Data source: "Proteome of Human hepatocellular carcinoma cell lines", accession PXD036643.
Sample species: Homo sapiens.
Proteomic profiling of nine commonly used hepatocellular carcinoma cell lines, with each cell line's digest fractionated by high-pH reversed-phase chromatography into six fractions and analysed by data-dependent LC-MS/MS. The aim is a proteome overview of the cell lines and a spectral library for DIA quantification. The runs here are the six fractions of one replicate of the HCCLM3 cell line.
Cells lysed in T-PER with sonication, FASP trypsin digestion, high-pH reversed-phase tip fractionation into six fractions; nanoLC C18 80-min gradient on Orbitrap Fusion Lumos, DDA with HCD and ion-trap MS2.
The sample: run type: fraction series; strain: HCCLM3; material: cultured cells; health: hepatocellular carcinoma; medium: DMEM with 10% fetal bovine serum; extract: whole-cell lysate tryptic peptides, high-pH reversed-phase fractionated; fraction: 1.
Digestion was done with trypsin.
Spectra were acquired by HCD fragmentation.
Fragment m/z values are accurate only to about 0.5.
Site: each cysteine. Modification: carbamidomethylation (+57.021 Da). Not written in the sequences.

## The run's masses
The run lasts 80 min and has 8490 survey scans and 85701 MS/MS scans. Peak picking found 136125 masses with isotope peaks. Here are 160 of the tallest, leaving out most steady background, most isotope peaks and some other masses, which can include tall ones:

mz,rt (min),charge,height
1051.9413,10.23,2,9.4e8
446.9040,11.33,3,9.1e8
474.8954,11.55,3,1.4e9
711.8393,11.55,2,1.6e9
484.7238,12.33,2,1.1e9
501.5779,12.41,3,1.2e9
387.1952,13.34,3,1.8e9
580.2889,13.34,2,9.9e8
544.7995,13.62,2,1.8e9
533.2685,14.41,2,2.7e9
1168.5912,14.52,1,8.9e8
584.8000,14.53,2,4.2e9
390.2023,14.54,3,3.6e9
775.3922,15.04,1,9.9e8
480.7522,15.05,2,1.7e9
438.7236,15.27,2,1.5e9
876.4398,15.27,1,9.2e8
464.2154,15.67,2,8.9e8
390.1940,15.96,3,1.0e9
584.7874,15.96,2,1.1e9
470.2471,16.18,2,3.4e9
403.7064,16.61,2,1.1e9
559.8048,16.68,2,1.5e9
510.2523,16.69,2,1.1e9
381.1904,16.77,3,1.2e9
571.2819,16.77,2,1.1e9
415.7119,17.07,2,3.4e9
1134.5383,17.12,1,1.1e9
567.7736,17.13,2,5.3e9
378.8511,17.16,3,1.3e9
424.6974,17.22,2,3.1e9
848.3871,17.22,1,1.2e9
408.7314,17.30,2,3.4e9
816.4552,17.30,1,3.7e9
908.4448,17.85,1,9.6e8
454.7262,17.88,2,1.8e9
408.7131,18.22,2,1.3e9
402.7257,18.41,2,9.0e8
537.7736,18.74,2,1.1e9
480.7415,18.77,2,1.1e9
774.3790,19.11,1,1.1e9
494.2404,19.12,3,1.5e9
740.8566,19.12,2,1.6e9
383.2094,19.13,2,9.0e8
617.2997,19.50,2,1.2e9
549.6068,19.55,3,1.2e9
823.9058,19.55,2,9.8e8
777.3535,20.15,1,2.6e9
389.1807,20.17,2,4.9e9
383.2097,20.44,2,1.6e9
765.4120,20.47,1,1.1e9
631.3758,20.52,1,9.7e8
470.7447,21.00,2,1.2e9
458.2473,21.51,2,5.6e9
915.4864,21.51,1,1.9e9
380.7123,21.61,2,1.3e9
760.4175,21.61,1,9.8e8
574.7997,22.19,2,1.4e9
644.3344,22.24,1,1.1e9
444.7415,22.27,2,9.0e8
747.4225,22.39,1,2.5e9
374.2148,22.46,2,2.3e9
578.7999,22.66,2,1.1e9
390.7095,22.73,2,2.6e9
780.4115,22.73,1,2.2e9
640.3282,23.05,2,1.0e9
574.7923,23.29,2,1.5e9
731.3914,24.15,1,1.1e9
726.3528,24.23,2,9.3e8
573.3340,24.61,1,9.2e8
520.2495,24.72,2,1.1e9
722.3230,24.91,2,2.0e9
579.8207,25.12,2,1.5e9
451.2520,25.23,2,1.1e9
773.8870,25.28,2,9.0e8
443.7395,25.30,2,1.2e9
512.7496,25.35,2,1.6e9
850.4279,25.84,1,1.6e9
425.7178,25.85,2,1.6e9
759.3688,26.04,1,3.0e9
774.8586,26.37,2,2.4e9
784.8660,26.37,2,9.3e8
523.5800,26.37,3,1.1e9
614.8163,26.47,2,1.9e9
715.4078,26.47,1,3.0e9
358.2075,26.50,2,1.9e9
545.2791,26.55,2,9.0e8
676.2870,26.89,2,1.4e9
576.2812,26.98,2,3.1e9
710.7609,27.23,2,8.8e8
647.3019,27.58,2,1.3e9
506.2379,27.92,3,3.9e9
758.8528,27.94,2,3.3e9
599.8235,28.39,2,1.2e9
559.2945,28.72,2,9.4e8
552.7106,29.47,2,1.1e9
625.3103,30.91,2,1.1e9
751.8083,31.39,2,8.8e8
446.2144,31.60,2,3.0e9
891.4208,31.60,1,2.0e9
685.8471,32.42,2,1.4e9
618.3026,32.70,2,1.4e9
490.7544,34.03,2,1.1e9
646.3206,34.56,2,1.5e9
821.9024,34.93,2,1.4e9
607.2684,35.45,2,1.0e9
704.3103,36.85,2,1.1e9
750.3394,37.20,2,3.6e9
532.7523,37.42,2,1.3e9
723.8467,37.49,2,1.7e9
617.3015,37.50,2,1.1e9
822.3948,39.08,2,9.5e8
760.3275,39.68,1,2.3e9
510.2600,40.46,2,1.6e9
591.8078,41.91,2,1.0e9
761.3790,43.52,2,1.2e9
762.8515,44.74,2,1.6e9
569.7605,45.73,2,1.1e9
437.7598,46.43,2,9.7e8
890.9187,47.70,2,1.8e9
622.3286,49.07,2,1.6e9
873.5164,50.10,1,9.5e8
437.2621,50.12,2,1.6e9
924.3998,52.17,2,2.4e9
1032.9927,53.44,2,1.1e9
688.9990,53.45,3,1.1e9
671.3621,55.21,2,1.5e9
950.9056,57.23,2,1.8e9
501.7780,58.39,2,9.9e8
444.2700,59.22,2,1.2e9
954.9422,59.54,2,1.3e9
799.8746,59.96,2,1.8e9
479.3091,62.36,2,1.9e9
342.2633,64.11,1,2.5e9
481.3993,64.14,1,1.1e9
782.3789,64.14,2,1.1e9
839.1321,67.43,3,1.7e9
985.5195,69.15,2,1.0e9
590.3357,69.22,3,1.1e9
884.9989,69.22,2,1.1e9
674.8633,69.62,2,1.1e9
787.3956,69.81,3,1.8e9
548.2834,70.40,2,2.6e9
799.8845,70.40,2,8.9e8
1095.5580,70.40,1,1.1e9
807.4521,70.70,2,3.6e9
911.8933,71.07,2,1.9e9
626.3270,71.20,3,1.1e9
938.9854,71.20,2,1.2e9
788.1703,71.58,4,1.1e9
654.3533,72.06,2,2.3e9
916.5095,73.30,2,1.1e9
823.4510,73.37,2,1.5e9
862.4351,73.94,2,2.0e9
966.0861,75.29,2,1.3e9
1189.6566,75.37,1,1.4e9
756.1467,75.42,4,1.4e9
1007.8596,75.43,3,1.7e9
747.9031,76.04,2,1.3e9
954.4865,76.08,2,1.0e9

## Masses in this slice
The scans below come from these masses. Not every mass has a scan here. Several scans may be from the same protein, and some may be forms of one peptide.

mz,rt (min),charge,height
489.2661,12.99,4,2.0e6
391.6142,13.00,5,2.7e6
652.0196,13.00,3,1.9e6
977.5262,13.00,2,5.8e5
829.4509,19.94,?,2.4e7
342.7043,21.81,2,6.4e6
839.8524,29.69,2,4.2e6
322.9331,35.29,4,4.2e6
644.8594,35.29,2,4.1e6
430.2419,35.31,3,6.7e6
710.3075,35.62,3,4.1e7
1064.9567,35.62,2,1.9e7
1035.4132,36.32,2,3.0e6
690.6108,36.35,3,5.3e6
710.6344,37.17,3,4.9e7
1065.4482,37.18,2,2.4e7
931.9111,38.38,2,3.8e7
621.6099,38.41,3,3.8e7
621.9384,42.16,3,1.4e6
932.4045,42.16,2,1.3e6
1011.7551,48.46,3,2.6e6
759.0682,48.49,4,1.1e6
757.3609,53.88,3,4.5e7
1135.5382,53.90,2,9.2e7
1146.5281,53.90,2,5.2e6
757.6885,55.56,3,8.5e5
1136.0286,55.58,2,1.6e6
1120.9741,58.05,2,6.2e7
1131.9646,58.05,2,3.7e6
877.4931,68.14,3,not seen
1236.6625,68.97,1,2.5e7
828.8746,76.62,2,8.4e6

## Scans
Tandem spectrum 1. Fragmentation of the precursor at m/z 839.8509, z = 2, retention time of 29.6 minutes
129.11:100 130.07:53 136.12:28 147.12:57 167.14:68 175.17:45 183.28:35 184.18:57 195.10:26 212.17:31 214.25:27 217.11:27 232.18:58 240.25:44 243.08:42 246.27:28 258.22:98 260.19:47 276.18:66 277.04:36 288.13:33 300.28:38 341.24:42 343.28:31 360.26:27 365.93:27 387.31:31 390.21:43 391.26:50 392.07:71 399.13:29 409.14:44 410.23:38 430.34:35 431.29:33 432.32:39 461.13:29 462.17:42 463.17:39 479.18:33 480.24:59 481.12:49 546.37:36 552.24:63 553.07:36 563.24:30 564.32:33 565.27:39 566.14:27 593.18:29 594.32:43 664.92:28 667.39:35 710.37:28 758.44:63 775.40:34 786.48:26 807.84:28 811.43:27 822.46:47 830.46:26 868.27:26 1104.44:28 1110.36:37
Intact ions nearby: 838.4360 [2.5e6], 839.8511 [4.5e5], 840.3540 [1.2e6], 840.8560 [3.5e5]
Putative IDs:
* QMISDHNDADFEEK, probability 0.99
From: Ubiquitin-associated protein 2-like (UBAP2L, Q14157)
Ion assignments: 129.11 (y(1)-H2O), 147.12 (y(1)), 232.18 (a(2)), 243.08 (b(2)-NH3), 260.19 (b(2)), 276.18 (y(2)), 552.24 (y(4)), 667.39 (y(5)), 710.37 (y(12) 2+), 1104.44 (y(9))

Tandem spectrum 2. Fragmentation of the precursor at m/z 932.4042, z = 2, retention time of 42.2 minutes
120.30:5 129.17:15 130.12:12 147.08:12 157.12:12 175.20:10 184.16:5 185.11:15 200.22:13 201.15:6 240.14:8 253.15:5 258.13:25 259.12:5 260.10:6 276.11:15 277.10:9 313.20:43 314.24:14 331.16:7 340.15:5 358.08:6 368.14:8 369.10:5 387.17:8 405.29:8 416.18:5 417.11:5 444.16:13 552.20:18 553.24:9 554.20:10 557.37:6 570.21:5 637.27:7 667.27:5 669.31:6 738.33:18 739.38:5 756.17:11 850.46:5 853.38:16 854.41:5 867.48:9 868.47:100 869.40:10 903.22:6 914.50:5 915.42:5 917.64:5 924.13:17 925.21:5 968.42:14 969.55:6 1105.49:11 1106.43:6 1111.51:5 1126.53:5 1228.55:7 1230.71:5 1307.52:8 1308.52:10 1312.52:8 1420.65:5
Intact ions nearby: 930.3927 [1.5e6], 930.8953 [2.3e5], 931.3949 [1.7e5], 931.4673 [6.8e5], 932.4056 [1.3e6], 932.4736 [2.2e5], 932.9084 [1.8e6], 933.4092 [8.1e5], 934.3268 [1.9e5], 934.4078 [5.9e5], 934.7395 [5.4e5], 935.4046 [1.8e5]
Compared with scan 1, the neutral mass is about 185.11 Da heavier. Shared peaks include that scan's y(1), y(2), y(4) and y(5).
Putative IDs:
* LAQMISDHN[Deamidated]DADFEEK, probability 0.98
From: Ubiquitin-associated protein 2-like (UBAP2L, Q14157)
Ion assignments: 129.17 (y(1)-H2O), 147.08 (y(1)), 157.12 (a(2)), 185.11 (b(2)), 258.13 (y(2)-H2O), 276.11 (y(2)), 313.20 (b(3)), 387.17 (y(3)-H2O), 405.29 (y(3)), 416.18 (a(4)), 444.16 (b(4)), 552.20 (y(4)), 557.37 (b(5)), 667.27 (y(5)), 738.33 (y(6)), 739.38 (y(6) M+1), 853.38 (y(7)), 854.41 (y(7) M+1), 868.47 (a(8)), 968.42 (y(8)), 969.55 (y(8) M+1), 1105.49 (y(9)), 1106.43 (y(9) M+1), 1126.53 (b(10)), 1307.52 (y(11)), 1312.52 (b(12)), 1420.65 (y(12))

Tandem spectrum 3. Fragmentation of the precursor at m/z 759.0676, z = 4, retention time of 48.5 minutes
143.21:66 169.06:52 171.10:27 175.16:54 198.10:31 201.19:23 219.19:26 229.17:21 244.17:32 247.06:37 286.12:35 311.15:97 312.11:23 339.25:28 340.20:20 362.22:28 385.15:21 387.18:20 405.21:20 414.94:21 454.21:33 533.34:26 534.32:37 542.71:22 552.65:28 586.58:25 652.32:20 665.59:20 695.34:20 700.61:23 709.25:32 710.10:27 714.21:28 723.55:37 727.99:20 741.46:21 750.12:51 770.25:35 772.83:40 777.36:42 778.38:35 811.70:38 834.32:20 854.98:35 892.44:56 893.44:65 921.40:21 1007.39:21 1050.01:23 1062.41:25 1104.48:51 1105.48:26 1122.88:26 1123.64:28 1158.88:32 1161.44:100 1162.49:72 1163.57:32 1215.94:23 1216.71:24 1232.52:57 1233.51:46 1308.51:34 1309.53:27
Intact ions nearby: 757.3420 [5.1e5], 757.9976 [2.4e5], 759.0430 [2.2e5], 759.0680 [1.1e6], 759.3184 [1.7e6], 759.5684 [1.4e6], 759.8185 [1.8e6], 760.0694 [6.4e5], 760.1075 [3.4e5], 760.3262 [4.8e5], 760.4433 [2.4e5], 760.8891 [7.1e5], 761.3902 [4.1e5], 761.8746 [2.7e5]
Putative IDs:
* EGGIDMDAFQEREEGHAGPDDNEEVMR, probability 0.99
From: General transcription factor IIE subunit 1 (GTF2E1, P29083)
Ion assignments: 169.06 (b(2)-H2O), 175.16 (y(1)), 244.17 (b(3)), 339.25 (b(4)-H2O), 387.18 (y(3)-H2O), 405.21 (y(3)), 454.21 (b(5)-H2O), 534.32 (y(4)), 552.65 (y(9) 2+), 714.21 (y(13) 2+), 772.83 (y(20) 3+), 777.36 (y(6)), 854.98 (y(22) 3+), 892.44 (y(7)), 893.44 (y(23) 3+), 1007.39 (y(8)), 1062.41 (b(20)-H2O 2+), 1104.48 (y(9)), 1105.48 (y(9) M+1), 1122.88 (y(19) 2+), 1158.88 (y(20) 2+), 1161.44 (y(10)), 1162.49 (y(10) M+1), 1215.94 (y(21) 2+), 1232.52 (y(11)), 1233.51 (y(11) M+1)

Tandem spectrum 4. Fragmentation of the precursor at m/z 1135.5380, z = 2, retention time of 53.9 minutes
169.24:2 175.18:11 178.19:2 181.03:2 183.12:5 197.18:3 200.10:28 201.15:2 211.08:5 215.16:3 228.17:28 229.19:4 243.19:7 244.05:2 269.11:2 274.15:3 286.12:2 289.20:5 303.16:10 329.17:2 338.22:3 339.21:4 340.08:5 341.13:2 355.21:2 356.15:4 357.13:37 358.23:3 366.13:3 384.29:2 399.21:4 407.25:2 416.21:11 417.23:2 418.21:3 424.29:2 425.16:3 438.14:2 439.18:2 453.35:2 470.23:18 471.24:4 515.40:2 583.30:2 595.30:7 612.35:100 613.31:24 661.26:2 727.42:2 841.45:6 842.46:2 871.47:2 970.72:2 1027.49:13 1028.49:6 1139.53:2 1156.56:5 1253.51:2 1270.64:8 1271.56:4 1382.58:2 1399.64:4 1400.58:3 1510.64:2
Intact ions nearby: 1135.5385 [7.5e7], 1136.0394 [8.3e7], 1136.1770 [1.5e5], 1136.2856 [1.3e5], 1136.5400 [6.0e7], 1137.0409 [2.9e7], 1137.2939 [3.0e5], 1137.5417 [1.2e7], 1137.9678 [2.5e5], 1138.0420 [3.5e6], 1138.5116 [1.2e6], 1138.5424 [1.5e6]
Putative IDs:
* NIELICQENEGENDPVLQR, probability 0.99
From: Microtubule-associated protein RP/EB family member 1 (MAPRE1, Q15691)
Ion assignments: 175.18 (y(1)), 200.10 (a(2)), 211.08 (b(2)-NH3), 228.17 (b(2)), 286.12 (y(2)-NH3), 303.16 (y(2)), 329.17 (a(3)), 339.21 (b(3)-H2O), 340.08 (b(3)-NH3), 357.13 (b(3)), 358.23 (b(3) M+1), 399.21 (y(3)-NH3), 416.21 (y(3)), 417.23 (y(3) M+1), 453.35 (b(4)-NH3), 470.23 (b(4)), 471.24 (b(4) M+1), 515.40 (y(4)), 583.30 (b(5)), 595.30 (y(5)-NH3), 612.35 (y(5)), 613.31 (y(5) M+1), 727.42 (y(6)), 841.45 (y(7)), 842.46 (y(7) M+1), 871.47 (b(7)), 1027.49 (y(9)), 1028.49 (y(9) M+1), 1139.53 (y(10)-NH3), 1156.56 (y(10)), 1253.51 (y(11)-NH3), 1270.64 (y(11)), 1271.56 (y(11) M+1), 1382.58 (y(12)-NH3), 1399.64 (y(12)), 1400.58 (y(12) M+1), 1510.64 (y(13)-NH3)

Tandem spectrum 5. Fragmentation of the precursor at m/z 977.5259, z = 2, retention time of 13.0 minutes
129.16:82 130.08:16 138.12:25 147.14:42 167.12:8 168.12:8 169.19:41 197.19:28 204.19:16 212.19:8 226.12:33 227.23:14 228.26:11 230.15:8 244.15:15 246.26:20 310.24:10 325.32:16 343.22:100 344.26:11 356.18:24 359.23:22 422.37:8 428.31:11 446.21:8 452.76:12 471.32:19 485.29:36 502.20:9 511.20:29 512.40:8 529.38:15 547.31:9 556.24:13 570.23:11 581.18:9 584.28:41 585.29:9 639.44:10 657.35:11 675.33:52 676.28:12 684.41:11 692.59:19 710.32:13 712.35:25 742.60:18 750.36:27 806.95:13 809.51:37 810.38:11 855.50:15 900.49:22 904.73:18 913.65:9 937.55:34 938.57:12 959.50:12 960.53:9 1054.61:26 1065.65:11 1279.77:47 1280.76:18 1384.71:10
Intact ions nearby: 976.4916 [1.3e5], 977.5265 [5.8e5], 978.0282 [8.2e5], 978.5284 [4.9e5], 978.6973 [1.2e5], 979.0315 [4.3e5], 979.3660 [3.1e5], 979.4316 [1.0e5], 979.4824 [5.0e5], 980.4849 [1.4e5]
Putative IDs:
* KDDSTKPKPEEEVKPVK, probability 0.99
From: BRO1 domain-containing protein BROX (BROX, Q5VW32)
Ion assignments: 129.16 (y(1)-H2O), 147.14 (y(1)), 226.12 (b(2)-H2O), 244.15 (b(2)), 246.26 (y(2)), 325.32 (y(3)-H2O), 343.22 (y(3)), 359.23 (b(3)), 446.21 (b(4)), 471.32 (y(4)), 547.31 (b(5)), 657.35 (b(6)-H2O), 675.33 (b(6)), 676.28 (b(6) M+1), 742.60 (b(13) 2+), 900.49 (b(8)), 904.73 (b(16) 2+ or y(16)-H2O 2+), 913.65 (y(16) 2+), 1054.61 (y(9)), 1279.77 (y(11)), 1280.76 (y(11) M+1), 1384.71 (b(12))

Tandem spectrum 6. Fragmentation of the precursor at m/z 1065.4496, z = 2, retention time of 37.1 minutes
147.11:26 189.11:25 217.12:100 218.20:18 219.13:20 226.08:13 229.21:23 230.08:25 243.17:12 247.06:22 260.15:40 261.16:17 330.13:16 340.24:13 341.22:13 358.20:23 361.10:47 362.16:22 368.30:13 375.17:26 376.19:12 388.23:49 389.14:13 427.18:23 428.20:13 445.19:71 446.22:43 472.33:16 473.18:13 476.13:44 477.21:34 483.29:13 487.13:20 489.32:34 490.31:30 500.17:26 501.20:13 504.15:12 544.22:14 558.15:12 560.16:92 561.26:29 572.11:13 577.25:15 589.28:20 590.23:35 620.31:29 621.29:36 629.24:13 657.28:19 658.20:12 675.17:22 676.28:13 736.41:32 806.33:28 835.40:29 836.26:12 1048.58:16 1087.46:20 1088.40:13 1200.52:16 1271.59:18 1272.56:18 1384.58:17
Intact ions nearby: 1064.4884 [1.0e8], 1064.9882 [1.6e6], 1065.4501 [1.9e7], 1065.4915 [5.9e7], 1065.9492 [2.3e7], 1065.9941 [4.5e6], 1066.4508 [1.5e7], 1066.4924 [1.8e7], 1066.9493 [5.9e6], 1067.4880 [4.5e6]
Putative IDs:
* NQDECVIALHDCN[Deamidated]GDVNR, probability 0.90
* NQDECVIALHDCNGDVN[Deamidated]R, probability 0.05
These differ only in where the modification sits.
From: Ubiquitin-associated protein 2-like (UBAP2L, Q14157)
Ion assignments (first sequence): 226.08 (b(2)-NH3), 243.17 (b(2)), 330.13 (a(3)), 340.24 (b(3)-H2O), 341.22 (b(3)-NH3), 358.20 (b(3)), 388.23 (y(3)), 389.14 (y(3) M+1), 487.13 (b(4)), 544.22 (y(9) 2+), 560.16 (y(5)), 561.26 (y(5) M+1), 629.24 (b(5)-H2O), 657.28 (y(6)-H2O), 675.17 (y(6)), 835.40 (y(7)), 836.26 (y(7) M+1), 1087.46 (y(9)), 1088.40 (y(9) M+1), 1200.52 (y(10)), 1271.59 (y(11)), 1272.56 (y(11) M+1), 1384.58 (y(12))

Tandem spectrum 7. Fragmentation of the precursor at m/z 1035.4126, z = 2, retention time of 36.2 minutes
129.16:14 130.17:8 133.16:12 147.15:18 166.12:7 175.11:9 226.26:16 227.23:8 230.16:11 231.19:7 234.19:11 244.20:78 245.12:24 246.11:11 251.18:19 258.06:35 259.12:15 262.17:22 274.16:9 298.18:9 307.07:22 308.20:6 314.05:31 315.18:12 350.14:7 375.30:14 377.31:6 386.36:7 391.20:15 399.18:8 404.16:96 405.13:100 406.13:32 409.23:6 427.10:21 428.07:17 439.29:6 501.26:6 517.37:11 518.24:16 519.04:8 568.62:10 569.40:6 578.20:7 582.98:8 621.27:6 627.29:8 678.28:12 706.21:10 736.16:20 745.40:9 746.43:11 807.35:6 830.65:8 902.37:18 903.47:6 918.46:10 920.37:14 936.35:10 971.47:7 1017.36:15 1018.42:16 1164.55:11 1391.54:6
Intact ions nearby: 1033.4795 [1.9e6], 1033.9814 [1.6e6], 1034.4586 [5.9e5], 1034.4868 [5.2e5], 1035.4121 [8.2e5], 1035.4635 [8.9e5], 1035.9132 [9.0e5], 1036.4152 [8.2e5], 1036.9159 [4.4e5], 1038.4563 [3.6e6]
Putative IDs:
* CTFCHTEVEEDESAMPK, probability 0.99
From: General transcription factor IIE subunit 1 (GTF2E1, P29083)
Ion assignments: 129.16 (y(1)-H2O), 133.16 (a(1)), 147.15 (y(1)), 226.26 (y(2)-H2O), 234.19 (a(2)), 244.20 (y(2)), 262.17 (b(2)), 375.30 (y(3)), 391.20 (b(3)-H2O), 409.23 (b(3)), 518.24 (y(9) 2+ or b(8) 2+), 582.98 (b(9) 2+), 678.28 (a(5)), 706.21 (b(5)), 807.35 (b(6)), 918.46 (b(7)-H2O), 936.35 (b(7)), 1017.36 (b(8)-H2O or y(9)-H2O), 1164.55 (b(9)), 1391.54 (b(11)-NH3)

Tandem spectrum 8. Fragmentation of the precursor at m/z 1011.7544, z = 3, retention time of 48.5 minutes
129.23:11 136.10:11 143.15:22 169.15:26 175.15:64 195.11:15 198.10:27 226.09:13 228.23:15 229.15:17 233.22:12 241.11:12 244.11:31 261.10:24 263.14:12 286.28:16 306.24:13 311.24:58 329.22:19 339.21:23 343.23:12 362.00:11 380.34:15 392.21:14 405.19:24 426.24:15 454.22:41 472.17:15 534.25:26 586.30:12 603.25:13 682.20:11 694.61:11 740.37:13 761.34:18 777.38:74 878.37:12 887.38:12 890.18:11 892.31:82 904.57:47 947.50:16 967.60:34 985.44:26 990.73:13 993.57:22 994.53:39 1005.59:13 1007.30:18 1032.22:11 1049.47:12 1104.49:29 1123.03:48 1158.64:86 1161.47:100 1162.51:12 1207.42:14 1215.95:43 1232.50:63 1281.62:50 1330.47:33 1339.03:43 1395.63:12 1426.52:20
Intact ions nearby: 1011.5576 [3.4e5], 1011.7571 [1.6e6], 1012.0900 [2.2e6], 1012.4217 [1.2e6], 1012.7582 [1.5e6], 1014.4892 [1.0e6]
The same neutral mass as scan 3, in a different charge state and at about the same time. The peaks in common include scan 3's y(7), y(8), y(9), y(10), y(11), y(19) 2+, y(20) 2+ and y(21) 2+.
Putative IDs:
* EGGIDMDAFQEREEGHAGPDDNEEVMR, probability 0.99
From: General transcription factor IIE subunit 1 (GTF2E1, P29083)
Ion assignments: 175.15 (y(1)), 226.09 (b(3)-H2O), 244.11 (b(3)), 306.24 (y(2)), 339.21 (b(4)-H2O), 405.19 (y(3)), 454.22 (b(5)-H2O), 472.17 (b(5)), 534.25 (y(4)), 603.25 (b(6)), 761.34 (a(8)), 777.38 (y(6)), 892.31 (y(7)), 985.44 (y(17) 2+), 1007.30 (y(8)), 1049.47 (y(18) 2+), 1104.49 (y(9)), 1123.03 (y(19) 2+), 1158.64 (y(20) 2+), 1161.47 (y(10)), 1162.51 (y(10) M+1), 1215.95 (y(21) 2+), 1232.50 (y(11)), 1281.62 (y(22) 2+), 1339.03 (y(23) 2+), 1395.63 (y(24) 2+), 1426.52 (y(13))

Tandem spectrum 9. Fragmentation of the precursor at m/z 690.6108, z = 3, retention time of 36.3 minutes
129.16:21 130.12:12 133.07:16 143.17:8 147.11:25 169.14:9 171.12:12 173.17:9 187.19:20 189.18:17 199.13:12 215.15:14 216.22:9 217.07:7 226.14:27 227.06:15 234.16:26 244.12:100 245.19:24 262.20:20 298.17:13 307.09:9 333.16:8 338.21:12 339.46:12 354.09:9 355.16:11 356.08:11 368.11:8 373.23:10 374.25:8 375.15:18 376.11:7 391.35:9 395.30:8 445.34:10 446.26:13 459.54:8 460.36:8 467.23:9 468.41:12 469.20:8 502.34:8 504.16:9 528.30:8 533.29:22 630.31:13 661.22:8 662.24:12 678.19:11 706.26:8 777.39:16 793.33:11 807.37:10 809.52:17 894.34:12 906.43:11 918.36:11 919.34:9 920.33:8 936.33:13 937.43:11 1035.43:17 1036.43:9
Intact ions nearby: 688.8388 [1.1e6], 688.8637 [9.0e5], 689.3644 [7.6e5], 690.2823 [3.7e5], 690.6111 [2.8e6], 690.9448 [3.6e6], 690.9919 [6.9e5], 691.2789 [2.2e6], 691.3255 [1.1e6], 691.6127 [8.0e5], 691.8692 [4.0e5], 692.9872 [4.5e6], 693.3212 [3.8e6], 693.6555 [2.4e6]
The same neutral mass as scan 7, in a different charge state and at about the same time. The peaks in common include scan 7's b(2), b(5), b(6), b(7), y(1), y(2) and y(3).
Putative IDs:
* CTFCHTEVEEDESAMPK, probability 0.99
From: General transcription factor IIE subunit 1 (GTF2E1, P29083)
Ion assignments: 133.07 (a(1)), 147.11 (y(1)), 226.14 (y(2)-H2O), 234.16 (a(2)), 244.12 (y(2)), 262.20 (b(2)), 375.15 (y(3)), 446.26 (y(4)), 533.29 (y(5)), 662.24 (y(6)), 706.26 (b(5)), 777.39 (y(7)), 807.37 (b(6)), 906.43 (y(8)), 918.36 (b(7)-H2O), 919.34 (b(7)-H2O M+1), 936.33 (b(7)), 1035.43 (y(9) or b(8))

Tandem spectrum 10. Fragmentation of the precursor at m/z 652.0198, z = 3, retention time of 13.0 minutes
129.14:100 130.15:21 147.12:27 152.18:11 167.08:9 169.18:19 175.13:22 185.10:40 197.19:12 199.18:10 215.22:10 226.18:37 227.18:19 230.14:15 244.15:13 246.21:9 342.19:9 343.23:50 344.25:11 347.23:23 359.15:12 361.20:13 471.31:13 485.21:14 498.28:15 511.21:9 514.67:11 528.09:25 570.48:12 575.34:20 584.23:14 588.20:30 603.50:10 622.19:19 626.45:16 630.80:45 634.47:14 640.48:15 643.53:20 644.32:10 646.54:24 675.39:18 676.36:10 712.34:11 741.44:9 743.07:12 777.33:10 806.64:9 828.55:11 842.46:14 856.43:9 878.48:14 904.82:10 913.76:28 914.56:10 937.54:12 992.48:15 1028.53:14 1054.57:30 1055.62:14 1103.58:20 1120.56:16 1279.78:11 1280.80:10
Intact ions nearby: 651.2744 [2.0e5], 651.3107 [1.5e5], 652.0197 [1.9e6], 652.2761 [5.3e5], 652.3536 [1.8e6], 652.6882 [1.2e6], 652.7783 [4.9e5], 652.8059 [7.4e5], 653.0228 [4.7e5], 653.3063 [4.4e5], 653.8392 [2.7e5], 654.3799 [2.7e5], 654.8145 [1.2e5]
Same neutral mass as scan 5, in a different charge state and at about the same time. The peaks in common include that scan's b(6), y(1), y(2), y(3), y(4), y(9), y(11) and y(16) 2+.
Putative IDs:
* KDDSTKPKPEEEVKPVK, probability 0.99
From: BRO1 domain-containing protein BROX (BROX, Q5VW32)
Ion assignments: 129.14 (y(1)-H2O), 147.12 (y(1)), 226.18 (b(2)-H2O), 244.15 (b(2)), 246.21 (y(2)), 342.19 (b(3)-NH3), 343.23 (y(3)), 359.15 (b(3)), 471.31 (y(4)), 528.09 (y(9) 2+), 570.48 (y(5)), 603.50 (b(16) 3+ or y(16)-H2O 3+), 640.48 (y(11) 2+), 675.39 (b(6)), 676.36 (b(6) M+1), 806.64 (b(14) 2+), 828.55 (y(7)), 856.43 (y(15) 2+), 904.82 (b(16) 2+ or y(16)-H2O 2+), 913.76 (y(16) 2+), 1054.57 (y(9)), 1055.62 (y(9) M+1), 1279.78 (y(11)), 1280.80 (y(11) M+1)

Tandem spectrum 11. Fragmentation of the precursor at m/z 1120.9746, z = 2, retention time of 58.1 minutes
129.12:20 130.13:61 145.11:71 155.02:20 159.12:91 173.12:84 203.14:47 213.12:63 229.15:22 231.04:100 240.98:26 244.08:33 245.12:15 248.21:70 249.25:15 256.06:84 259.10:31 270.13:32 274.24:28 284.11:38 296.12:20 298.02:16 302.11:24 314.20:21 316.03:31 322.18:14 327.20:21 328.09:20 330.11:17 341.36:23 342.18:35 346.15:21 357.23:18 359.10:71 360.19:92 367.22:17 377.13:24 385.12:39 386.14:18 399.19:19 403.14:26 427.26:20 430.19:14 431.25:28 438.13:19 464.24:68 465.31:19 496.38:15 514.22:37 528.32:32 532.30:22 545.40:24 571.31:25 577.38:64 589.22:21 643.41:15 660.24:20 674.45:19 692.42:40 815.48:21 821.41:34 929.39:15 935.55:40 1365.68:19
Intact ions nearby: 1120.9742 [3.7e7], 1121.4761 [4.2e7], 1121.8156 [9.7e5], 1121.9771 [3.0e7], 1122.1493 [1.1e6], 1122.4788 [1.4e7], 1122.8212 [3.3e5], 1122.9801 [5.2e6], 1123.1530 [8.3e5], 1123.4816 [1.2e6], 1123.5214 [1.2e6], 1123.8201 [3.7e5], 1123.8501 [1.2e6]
Putative IDs:
* TATEEWGTEDWNEDLSETK, probability 0.99
From: Ubiquitin-associated protein 2-like (UBAP2L, Q14157)
Ion assignments: 129.12 (y(1)-H2O), 130.13 (y(1)-NH3), 145.11 (a(2)), 159.12 (imm. W), 173.12 (b(2)), 248.21 (y(2)), 274.24 (b(3)), 360.19 (y(3)-NH3), 377.13 (y(3)), 385.12 (b(4)-H2O), 403.14 (b(4)), 464.24 (y(4)), 465.31 (y(4) M+1), 514.22 (b(5)-H2O), 532.30 (b(5)), 577.38 (y(5)), 674.45 (y(6)-H2O or y(11)-H2O 2+), 692.42 (y(6)), 821.41 (y(7)), 935.55 (y(8)), 1365.68 (y(11))

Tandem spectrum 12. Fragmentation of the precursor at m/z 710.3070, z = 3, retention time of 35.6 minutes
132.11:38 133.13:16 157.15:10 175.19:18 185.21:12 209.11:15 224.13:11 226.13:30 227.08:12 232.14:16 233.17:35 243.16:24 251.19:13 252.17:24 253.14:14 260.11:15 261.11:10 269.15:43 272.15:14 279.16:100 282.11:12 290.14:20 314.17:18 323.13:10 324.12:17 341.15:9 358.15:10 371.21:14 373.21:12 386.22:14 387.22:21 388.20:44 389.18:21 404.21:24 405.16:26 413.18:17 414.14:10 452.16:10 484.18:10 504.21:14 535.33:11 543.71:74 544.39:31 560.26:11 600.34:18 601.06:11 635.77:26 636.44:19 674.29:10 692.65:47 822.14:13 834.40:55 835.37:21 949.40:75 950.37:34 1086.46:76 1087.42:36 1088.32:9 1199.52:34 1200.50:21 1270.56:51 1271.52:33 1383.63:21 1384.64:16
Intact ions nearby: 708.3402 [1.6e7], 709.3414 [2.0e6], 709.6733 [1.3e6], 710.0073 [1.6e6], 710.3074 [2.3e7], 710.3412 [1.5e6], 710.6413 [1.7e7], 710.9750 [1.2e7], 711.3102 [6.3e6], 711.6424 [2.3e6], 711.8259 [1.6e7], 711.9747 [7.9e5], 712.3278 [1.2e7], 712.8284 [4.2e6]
Relative to scan 6, the neutral mass is about 0.99 Da lighter. The peaks in common include that scan's b(2), b(3), y(3) and y(5).
Putative IDs:
* NQDECVIALHDCNGDVNR, probability 0.99
From: Ubiquitin-associated protein 2-like (UBAP2L, Q14157)
Ion assignments: 157.15 (y(1)-H2O), 175.19 (y(1)), 226.13 (b(2)-NH3), 243.16 (b(2)), 252.17 (y(4) 2+), 272.15 (y(2)-NH3), 324.12 (b(5) 2+), 341.15 (b(3)-NH3), 358.15 (b(3)), 371.21 (y(3)-NH3), 388.20 (y(3)), 543.71 (y(9) 2+), 560.26 (y(5)), 600.34 (y(10) 2+), 635.77 (y(11) 2+), 674.29 (y(6)), 692.65 (y(12) 2+), 822.14 (y(14) 2+), 834.40 (y(7)), 835.37 (y(7) M+1), 949.40 (y(8)), 950.37 (y(8) M+1), 1086.46 (y(9)), 1087.42 (y(9) M+1), 1199.52 (y(10)), 1200.50 (y(10) M+1), 1270.56 (y(11)), 1271.52 (y(11) M+1), 1383.63 (y(12)), 1384.64 (y(12) M+1)

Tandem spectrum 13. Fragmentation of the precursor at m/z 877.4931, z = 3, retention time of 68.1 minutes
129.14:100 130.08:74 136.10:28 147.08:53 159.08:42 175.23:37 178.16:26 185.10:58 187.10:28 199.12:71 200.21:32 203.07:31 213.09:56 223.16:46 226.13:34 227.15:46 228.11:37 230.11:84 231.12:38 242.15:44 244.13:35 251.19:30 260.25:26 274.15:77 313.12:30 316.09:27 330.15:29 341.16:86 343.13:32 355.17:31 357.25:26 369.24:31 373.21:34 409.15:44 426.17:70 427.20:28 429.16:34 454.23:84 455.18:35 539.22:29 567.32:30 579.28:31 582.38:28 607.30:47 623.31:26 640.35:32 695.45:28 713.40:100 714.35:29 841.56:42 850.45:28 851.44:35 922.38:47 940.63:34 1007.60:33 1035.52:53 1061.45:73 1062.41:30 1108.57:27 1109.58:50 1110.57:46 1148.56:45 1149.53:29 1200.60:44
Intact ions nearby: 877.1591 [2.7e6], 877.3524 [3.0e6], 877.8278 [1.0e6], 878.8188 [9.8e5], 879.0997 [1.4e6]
Putative IDs: unknown

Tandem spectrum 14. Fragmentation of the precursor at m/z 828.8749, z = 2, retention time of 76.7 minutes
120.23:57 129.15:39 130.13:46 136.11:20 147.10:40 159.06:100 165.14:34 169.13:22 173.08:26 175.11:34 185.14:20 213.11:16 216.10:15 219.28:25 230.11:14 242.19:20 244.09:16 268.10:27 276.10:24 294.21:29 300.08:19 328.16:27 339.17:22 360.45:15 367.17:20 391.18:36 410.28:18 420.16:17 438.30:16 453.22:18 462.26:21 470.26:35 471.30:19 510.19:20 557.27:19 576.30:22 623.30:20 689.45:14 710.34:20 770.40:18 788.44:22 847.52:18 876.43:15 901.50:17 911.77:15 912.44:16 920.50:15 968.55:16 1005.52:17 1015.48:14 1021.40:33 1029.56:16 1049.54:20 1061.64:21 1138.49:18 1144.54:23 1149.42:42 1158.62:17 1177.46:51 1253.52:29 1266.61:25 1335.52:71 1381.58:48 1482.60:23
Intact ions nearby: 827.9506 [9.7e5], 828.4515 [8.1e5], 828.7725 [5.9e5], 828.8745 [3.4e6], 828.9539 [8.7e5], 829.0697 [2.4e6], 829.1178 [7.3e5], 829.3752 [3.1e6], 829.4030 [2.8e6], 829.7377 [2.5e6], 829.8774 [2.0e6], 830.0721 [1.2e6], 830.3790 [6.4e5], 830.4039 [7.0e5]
Putative IDs: not identified

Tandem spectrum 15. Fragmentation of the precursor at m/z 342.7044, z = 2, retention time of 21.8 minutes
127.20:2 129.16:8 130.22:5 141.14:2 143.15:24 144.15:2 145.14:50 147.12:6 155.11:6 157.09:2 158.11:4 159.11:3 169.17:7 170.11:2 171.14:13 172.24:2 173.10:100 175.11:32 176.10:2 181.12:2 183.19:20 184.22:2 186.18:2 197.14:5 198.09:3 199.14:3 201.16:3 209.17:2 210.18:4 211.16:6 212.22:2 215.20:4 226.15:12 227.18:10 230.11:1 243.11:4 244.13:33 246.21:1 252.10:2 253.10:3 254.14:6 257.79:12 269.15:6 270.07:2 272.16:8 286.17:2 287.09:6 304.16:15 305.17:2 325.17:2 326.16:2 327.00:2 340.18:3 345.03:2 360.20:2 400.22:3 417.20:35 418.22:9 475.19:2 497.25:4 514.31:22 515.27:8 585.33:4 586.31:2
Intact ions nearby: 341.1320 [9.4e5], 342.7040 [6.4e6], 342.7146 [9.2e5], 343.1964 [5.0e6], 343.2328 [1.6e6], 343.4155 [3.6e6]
Putative IDs: unknown

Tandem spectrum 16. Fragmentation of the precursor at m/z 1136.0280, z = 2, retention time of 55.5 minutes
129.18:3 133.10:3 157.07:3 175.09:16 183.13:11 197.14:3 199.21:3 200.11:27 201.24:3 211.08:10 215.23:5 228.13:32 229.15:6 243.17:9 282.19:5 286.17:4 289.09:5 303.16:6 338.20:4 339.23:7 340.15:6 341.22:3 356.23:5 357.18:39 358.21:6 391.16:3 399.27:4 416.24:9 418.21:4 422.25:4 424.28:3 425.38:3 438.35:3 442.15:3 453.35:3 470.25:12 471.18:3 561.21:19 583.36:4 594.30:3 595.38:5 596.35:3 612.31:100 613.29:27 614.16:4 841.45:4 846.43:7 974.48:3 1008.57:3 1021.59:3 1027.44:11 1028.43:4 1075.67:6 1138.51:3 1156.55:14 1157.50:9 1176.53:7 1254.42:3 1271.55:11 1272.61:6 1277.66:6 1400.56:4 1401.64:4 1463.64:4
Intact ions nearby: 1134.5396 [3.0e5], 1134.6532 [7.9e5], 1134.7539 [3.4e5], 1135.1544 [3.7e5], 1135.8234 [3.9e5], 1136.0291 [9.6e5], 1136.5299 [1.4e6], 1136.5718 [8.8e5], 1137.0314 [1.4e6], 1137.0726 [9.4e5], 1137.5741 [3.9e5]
Compared with scan 4, this peptide measures about 0.98 Da heavier. Shared peaks include scan 4's b(5), y(1), y(2), y(3), y(5), y(7), y(9) and y(10).
Putative IDs:
* NIELICQEN[Deamidated]EGENDPVLQR, probability 0.98
From: Microtubule-associated protein RP/EB family member 1 (MAPRE1, Q15691)
Ion assignments: 157.07 (y(1)-H2O), 175.09 (y(1)), 200.11 (a(2)), 211.08 (b(2)-NH3), 228.13 (b(2)), 286.17 (y(2)-NH3), 303.16 (y(2)), 339.23 (b(3)-H2O), 357.18 (b(3)), 358.21 (b(3) M+1), 399.27 (y(3)-NH3), 416.24 (y(3)), 442.15 (a(4)), 453.35 (b(4)-NH3), 470.25 (b(4)), 471.18 (b(4) M+1), 583.36 (b(5)), 594.30 (y(5)-H2O), 595.38 (y(5)-NH3), 596.35 (y(5)-NH3 M+1), 612.31 (y(5)), 613.29 (y(5) M+1), 841.45 (y(7)), 1027.44 (y(9)), 1028.43 (y(9) M+1), 1138.51 (y(10)-H2O), 1156.55 (y(10)), 1157.50 (y(10) M+1), 1271.55 (y(11)), 1272.61 (y(11) M+1), 1400.56 (y(12)), 1401.64 (y(12) M+1)

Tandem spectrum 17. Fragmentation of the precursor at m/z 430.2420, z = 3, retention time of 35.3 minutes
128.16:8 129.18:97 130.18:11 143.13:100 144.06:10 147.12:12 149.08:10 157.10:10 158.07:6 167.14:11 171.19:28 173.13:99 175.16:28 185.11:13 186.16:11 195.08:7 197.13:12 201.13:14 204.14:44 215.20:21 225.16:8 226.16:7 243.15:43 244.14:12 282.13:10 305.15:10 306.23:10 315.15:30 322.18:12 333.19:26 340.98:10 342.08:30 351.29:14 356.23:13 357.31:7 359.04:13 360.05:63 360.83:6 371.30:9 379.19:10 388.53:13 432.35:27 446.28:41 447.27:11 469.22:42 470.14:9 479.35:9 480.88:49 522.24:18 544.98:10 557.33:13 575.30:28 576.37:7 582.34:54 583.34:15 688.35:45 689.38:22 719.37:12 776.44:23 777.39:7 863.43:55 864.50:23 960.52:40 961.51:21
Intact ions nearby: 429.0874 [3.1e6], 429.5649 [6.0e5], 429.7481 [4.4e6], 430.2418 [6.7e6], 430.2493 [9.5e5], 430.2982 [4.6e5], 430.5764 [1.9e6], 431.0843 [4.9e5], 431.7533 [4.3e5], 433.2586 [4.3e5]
Putative IDs:
* TVKPSGHLFFR, probability 0.99
From: BRO1 domain-containing protein BROX (BROX, Q5VW32)
Ion assignments: 157.10 (y(1)-H2O), 173.13 (a(2)), 175.16 (y(1)), 201.13 (b(2)), 305.15 (y(2)-NH3), 322.18 (y(2)), 360.05 (y(5) 2+), 432.35 (y(7) 2+), 469.22 (y(3)), 470.14 (y(3) M+1), 480.88 (y(8) 2+), 544.98 (y(9) 2+), 582.34 (y(4)), 583.34 (y(4) M+1), 719.37 (y(5)), 776.44 (y(6)), 777.39 (y(6) M+1), 863.43 (y(7)), 864.50 (y(7) M+1), 960.52 (y(8)), 961.51 (y(8) M+1)

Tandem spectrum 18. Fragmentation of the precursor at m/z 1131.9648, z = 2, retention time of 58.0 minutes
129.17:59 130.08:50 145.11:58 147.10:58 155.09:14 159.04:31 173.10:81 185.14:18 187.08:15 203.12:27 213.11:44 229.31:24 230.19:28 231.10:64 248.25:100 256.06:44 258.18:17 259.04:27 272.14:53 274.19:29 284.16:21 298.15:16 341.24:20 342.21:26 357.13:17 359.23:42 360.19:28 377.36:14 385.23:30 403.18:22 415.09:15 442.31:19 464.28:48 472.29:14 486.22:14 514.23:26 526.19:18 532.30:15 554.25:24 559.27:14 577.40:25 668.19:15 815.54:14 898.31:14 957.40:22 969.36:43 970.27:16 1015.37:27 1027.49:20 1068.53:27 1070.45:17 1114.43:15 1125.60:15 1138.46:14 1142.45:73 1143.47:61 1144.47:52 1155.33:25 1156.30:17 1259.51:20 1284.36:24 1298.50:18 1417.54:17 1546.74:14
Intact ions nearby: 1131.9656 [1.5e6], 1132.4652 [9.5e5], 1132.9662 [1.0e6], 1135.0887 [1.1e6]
Putative IDs: no reliable match

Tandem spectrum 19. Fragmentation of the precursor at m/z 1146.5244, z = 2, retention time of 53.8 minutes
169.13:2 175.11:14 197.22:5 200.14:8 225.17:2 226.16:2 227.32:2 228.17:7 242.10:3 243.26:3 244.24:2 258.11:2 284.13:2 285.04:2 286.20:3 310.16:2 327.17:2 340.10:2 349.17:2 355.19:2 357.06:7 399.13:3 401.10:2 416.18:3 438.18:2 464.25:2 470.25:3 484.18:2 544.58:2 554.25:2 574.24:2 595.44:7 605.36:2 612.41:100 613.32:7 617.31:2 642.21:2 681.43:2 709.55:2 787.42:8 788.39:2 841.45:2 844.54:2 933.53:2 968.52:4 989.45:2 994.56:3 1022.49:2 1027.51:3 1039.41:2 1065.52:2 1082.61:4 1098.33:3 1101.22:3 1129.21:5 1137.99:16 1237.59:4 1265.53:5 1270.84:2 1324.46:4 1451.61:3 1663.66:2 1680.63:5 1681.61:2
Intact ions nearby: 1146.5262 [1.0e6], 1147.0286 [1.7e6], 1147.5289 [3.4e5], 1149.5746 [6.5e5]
Putative IDs: none found

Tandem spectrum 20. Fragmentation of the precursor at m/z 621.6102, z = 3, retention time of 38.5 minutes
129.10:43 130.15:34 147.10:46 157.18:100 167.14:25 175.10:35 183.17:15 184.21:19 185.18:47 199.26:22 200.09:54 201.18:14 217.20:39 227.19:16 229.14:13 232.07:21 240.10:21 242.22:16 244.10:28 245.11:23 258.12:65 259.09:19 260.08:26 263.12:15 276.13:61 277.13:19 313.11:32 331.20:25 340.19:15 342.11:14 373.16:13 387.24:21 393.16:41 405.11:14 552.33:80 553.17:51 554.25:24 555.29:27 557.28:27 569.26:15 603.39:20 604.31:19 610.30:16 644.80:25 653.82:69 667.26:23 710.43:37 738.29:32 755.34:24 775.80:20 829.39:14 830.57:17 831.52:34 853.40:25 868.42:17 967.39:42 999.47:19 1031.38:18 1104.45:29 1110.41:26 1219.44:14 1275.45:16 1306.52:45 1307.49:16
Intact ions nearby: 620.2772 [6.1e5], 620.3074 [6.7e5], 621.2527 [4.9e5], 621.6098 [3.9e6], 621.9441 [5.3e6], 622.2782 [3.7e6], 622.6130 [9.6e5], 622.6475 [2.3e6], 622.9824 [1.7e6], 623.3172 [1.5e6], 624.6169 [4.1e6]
Relative to scan 2, the neutral mass is about 0.99 Da lighter. Shared peaks include that scan's b(5), y(1), y(2), y(3), y(4), y(5), y(6) and y(7).
Putative IDs:
* LAQMISDHNDADFEEK, probability 0.99
From: Ubiquitin-associated protein 2-like (UBAP2L, Q14157)
Ion assignments: 129.10 (y(1)-H2O), 147.10 (y(1)), 157.18 (a(2)), 167.14 (b(2)-H2O), 185.18 (b(2)), 258.12 (y(2)-H2O), 276.13 (y(2)), 313.11 (b(3)), 387.24 (y(3)-H2O), 405.11 (y(3)), 552.33 (y(4)), 557.28 (b(5)), 610.30 (y(10) 2+), 644.80 (y(11)-H2O 2+), 653.82 (y(11) 2+), 667.26 (y(5)), 710.43 (y(12) 2+), 738.29 (y(6)), 775.80 (y(13) 2+), 853.40 (y(7)), 967.39 (y(8)), 1104.45 (y(9)), 1219.44 (y(10)), 1306.52 (y(11)), 1307.49 (y(11) M+1)

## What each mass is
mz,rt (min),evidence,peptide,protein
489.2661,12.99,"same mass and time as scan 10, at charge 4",KDDSTKPKPEEEVKPVK,BROX
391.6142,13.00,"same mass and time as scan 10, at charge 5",KDDSTKPKPEEEVKPVK,BROX
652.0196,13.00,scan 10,KDDSTKPKPEEEVKPVK,BROX
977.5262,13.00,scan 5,KDDSTKPKPEEEVKPVK,BROX
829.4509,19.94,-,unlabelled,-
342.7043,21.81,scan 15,unlabelled,-
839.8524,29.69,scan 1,QMISDHNDADFEEK,UBAP2L
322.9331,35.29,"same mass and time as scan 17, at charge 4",TVKPSGHLFFR,BROX
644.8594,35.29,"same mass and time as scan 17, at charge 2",TVKPSGHLFFR,BROX
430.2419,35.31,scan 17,TVKPSGHLFFR,BROX
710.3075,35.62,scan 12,NQDECVIALHDCNGDVNR,UBAP2L
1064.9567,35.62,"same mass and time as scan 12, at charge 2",NQDECVIALHDCNGDVNR,UBAP2L
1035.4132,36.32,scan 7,CTFCHTEVEEDESAMPK,GTF2E1
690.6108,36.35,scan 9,CTFCHTEVEEDESAMPK,GTF2E1
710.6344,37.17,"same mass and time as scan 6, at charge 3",NQDECVIALHDCN[Deamidated]GDVNR (site uncertain),UBAP2L
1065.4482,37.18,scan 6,NQDECVIALHDCN[Deamidated]GDVNR (site uncertain),UBAP2L
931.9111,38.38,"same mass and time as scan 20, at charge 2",LAQMISDHNDADFEEK,UBAP2L
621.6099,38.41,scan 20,LAQMISDHNDADFEEK,UBAP2L
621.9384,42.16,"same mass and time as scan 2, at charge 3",LAQMISDHN[Deamidated]DADFEEK,UBAP2L
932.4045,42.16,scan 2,LAQMISDHN[Deamidated]DADFEEK,UBAP2L
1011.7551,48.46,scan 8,EGGIDMDAFQEREEGHAGPDDNEEVMR,GTF2E1
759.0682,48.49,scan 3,EGGIDMDAFQEREEGHAGPDDNEEVMR,GTF2E1
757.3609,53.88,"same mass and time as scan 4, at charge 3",NIELICQENEGENDPVLQR,MAPRE1
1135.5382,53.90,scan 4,NIELICQENEGENDPVLQR,MAPRE1
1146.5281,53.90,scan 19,unlabelled,-
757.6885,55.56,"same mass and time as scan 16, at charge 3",NIELICQEN[Deamidated]EGENDPVLQR,MAPRE1
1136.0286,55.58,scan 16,NIELICQEN[Deamidated]EGENDPVLQR,MAPRE1
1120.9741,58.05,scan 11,TATEEWGTEDWNEDLSETK,UBAP2L
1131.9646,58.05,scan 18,unlabelled,-
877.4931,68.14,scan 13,unlabelled,-
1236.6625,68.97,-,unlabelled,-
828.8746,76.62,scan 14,unlabelled,-

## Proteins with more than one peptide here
- Scans 1, 2, 6, 11, 12 and 20: 4 peptides of Ubiquitin-associated protein 2-like (UBAP2L, Q14157). These scans cover residues 38-53, 64-81 and 239-257 of its 1087 residues.
- Scans 3, 7, 8 and 9: 2 peptides of General transcription factor IIE subunit 1 (GTF2E1, P29083). These scans cover residues 154-170 and 297-323 of its 439 residues.
- Scans 5, 10 and 17: 2 peptides of BRO1 domain-containing protein BROX (BROX, Q5VW32). These scans cover residues 300-310 and 380-396 of its 411 residues.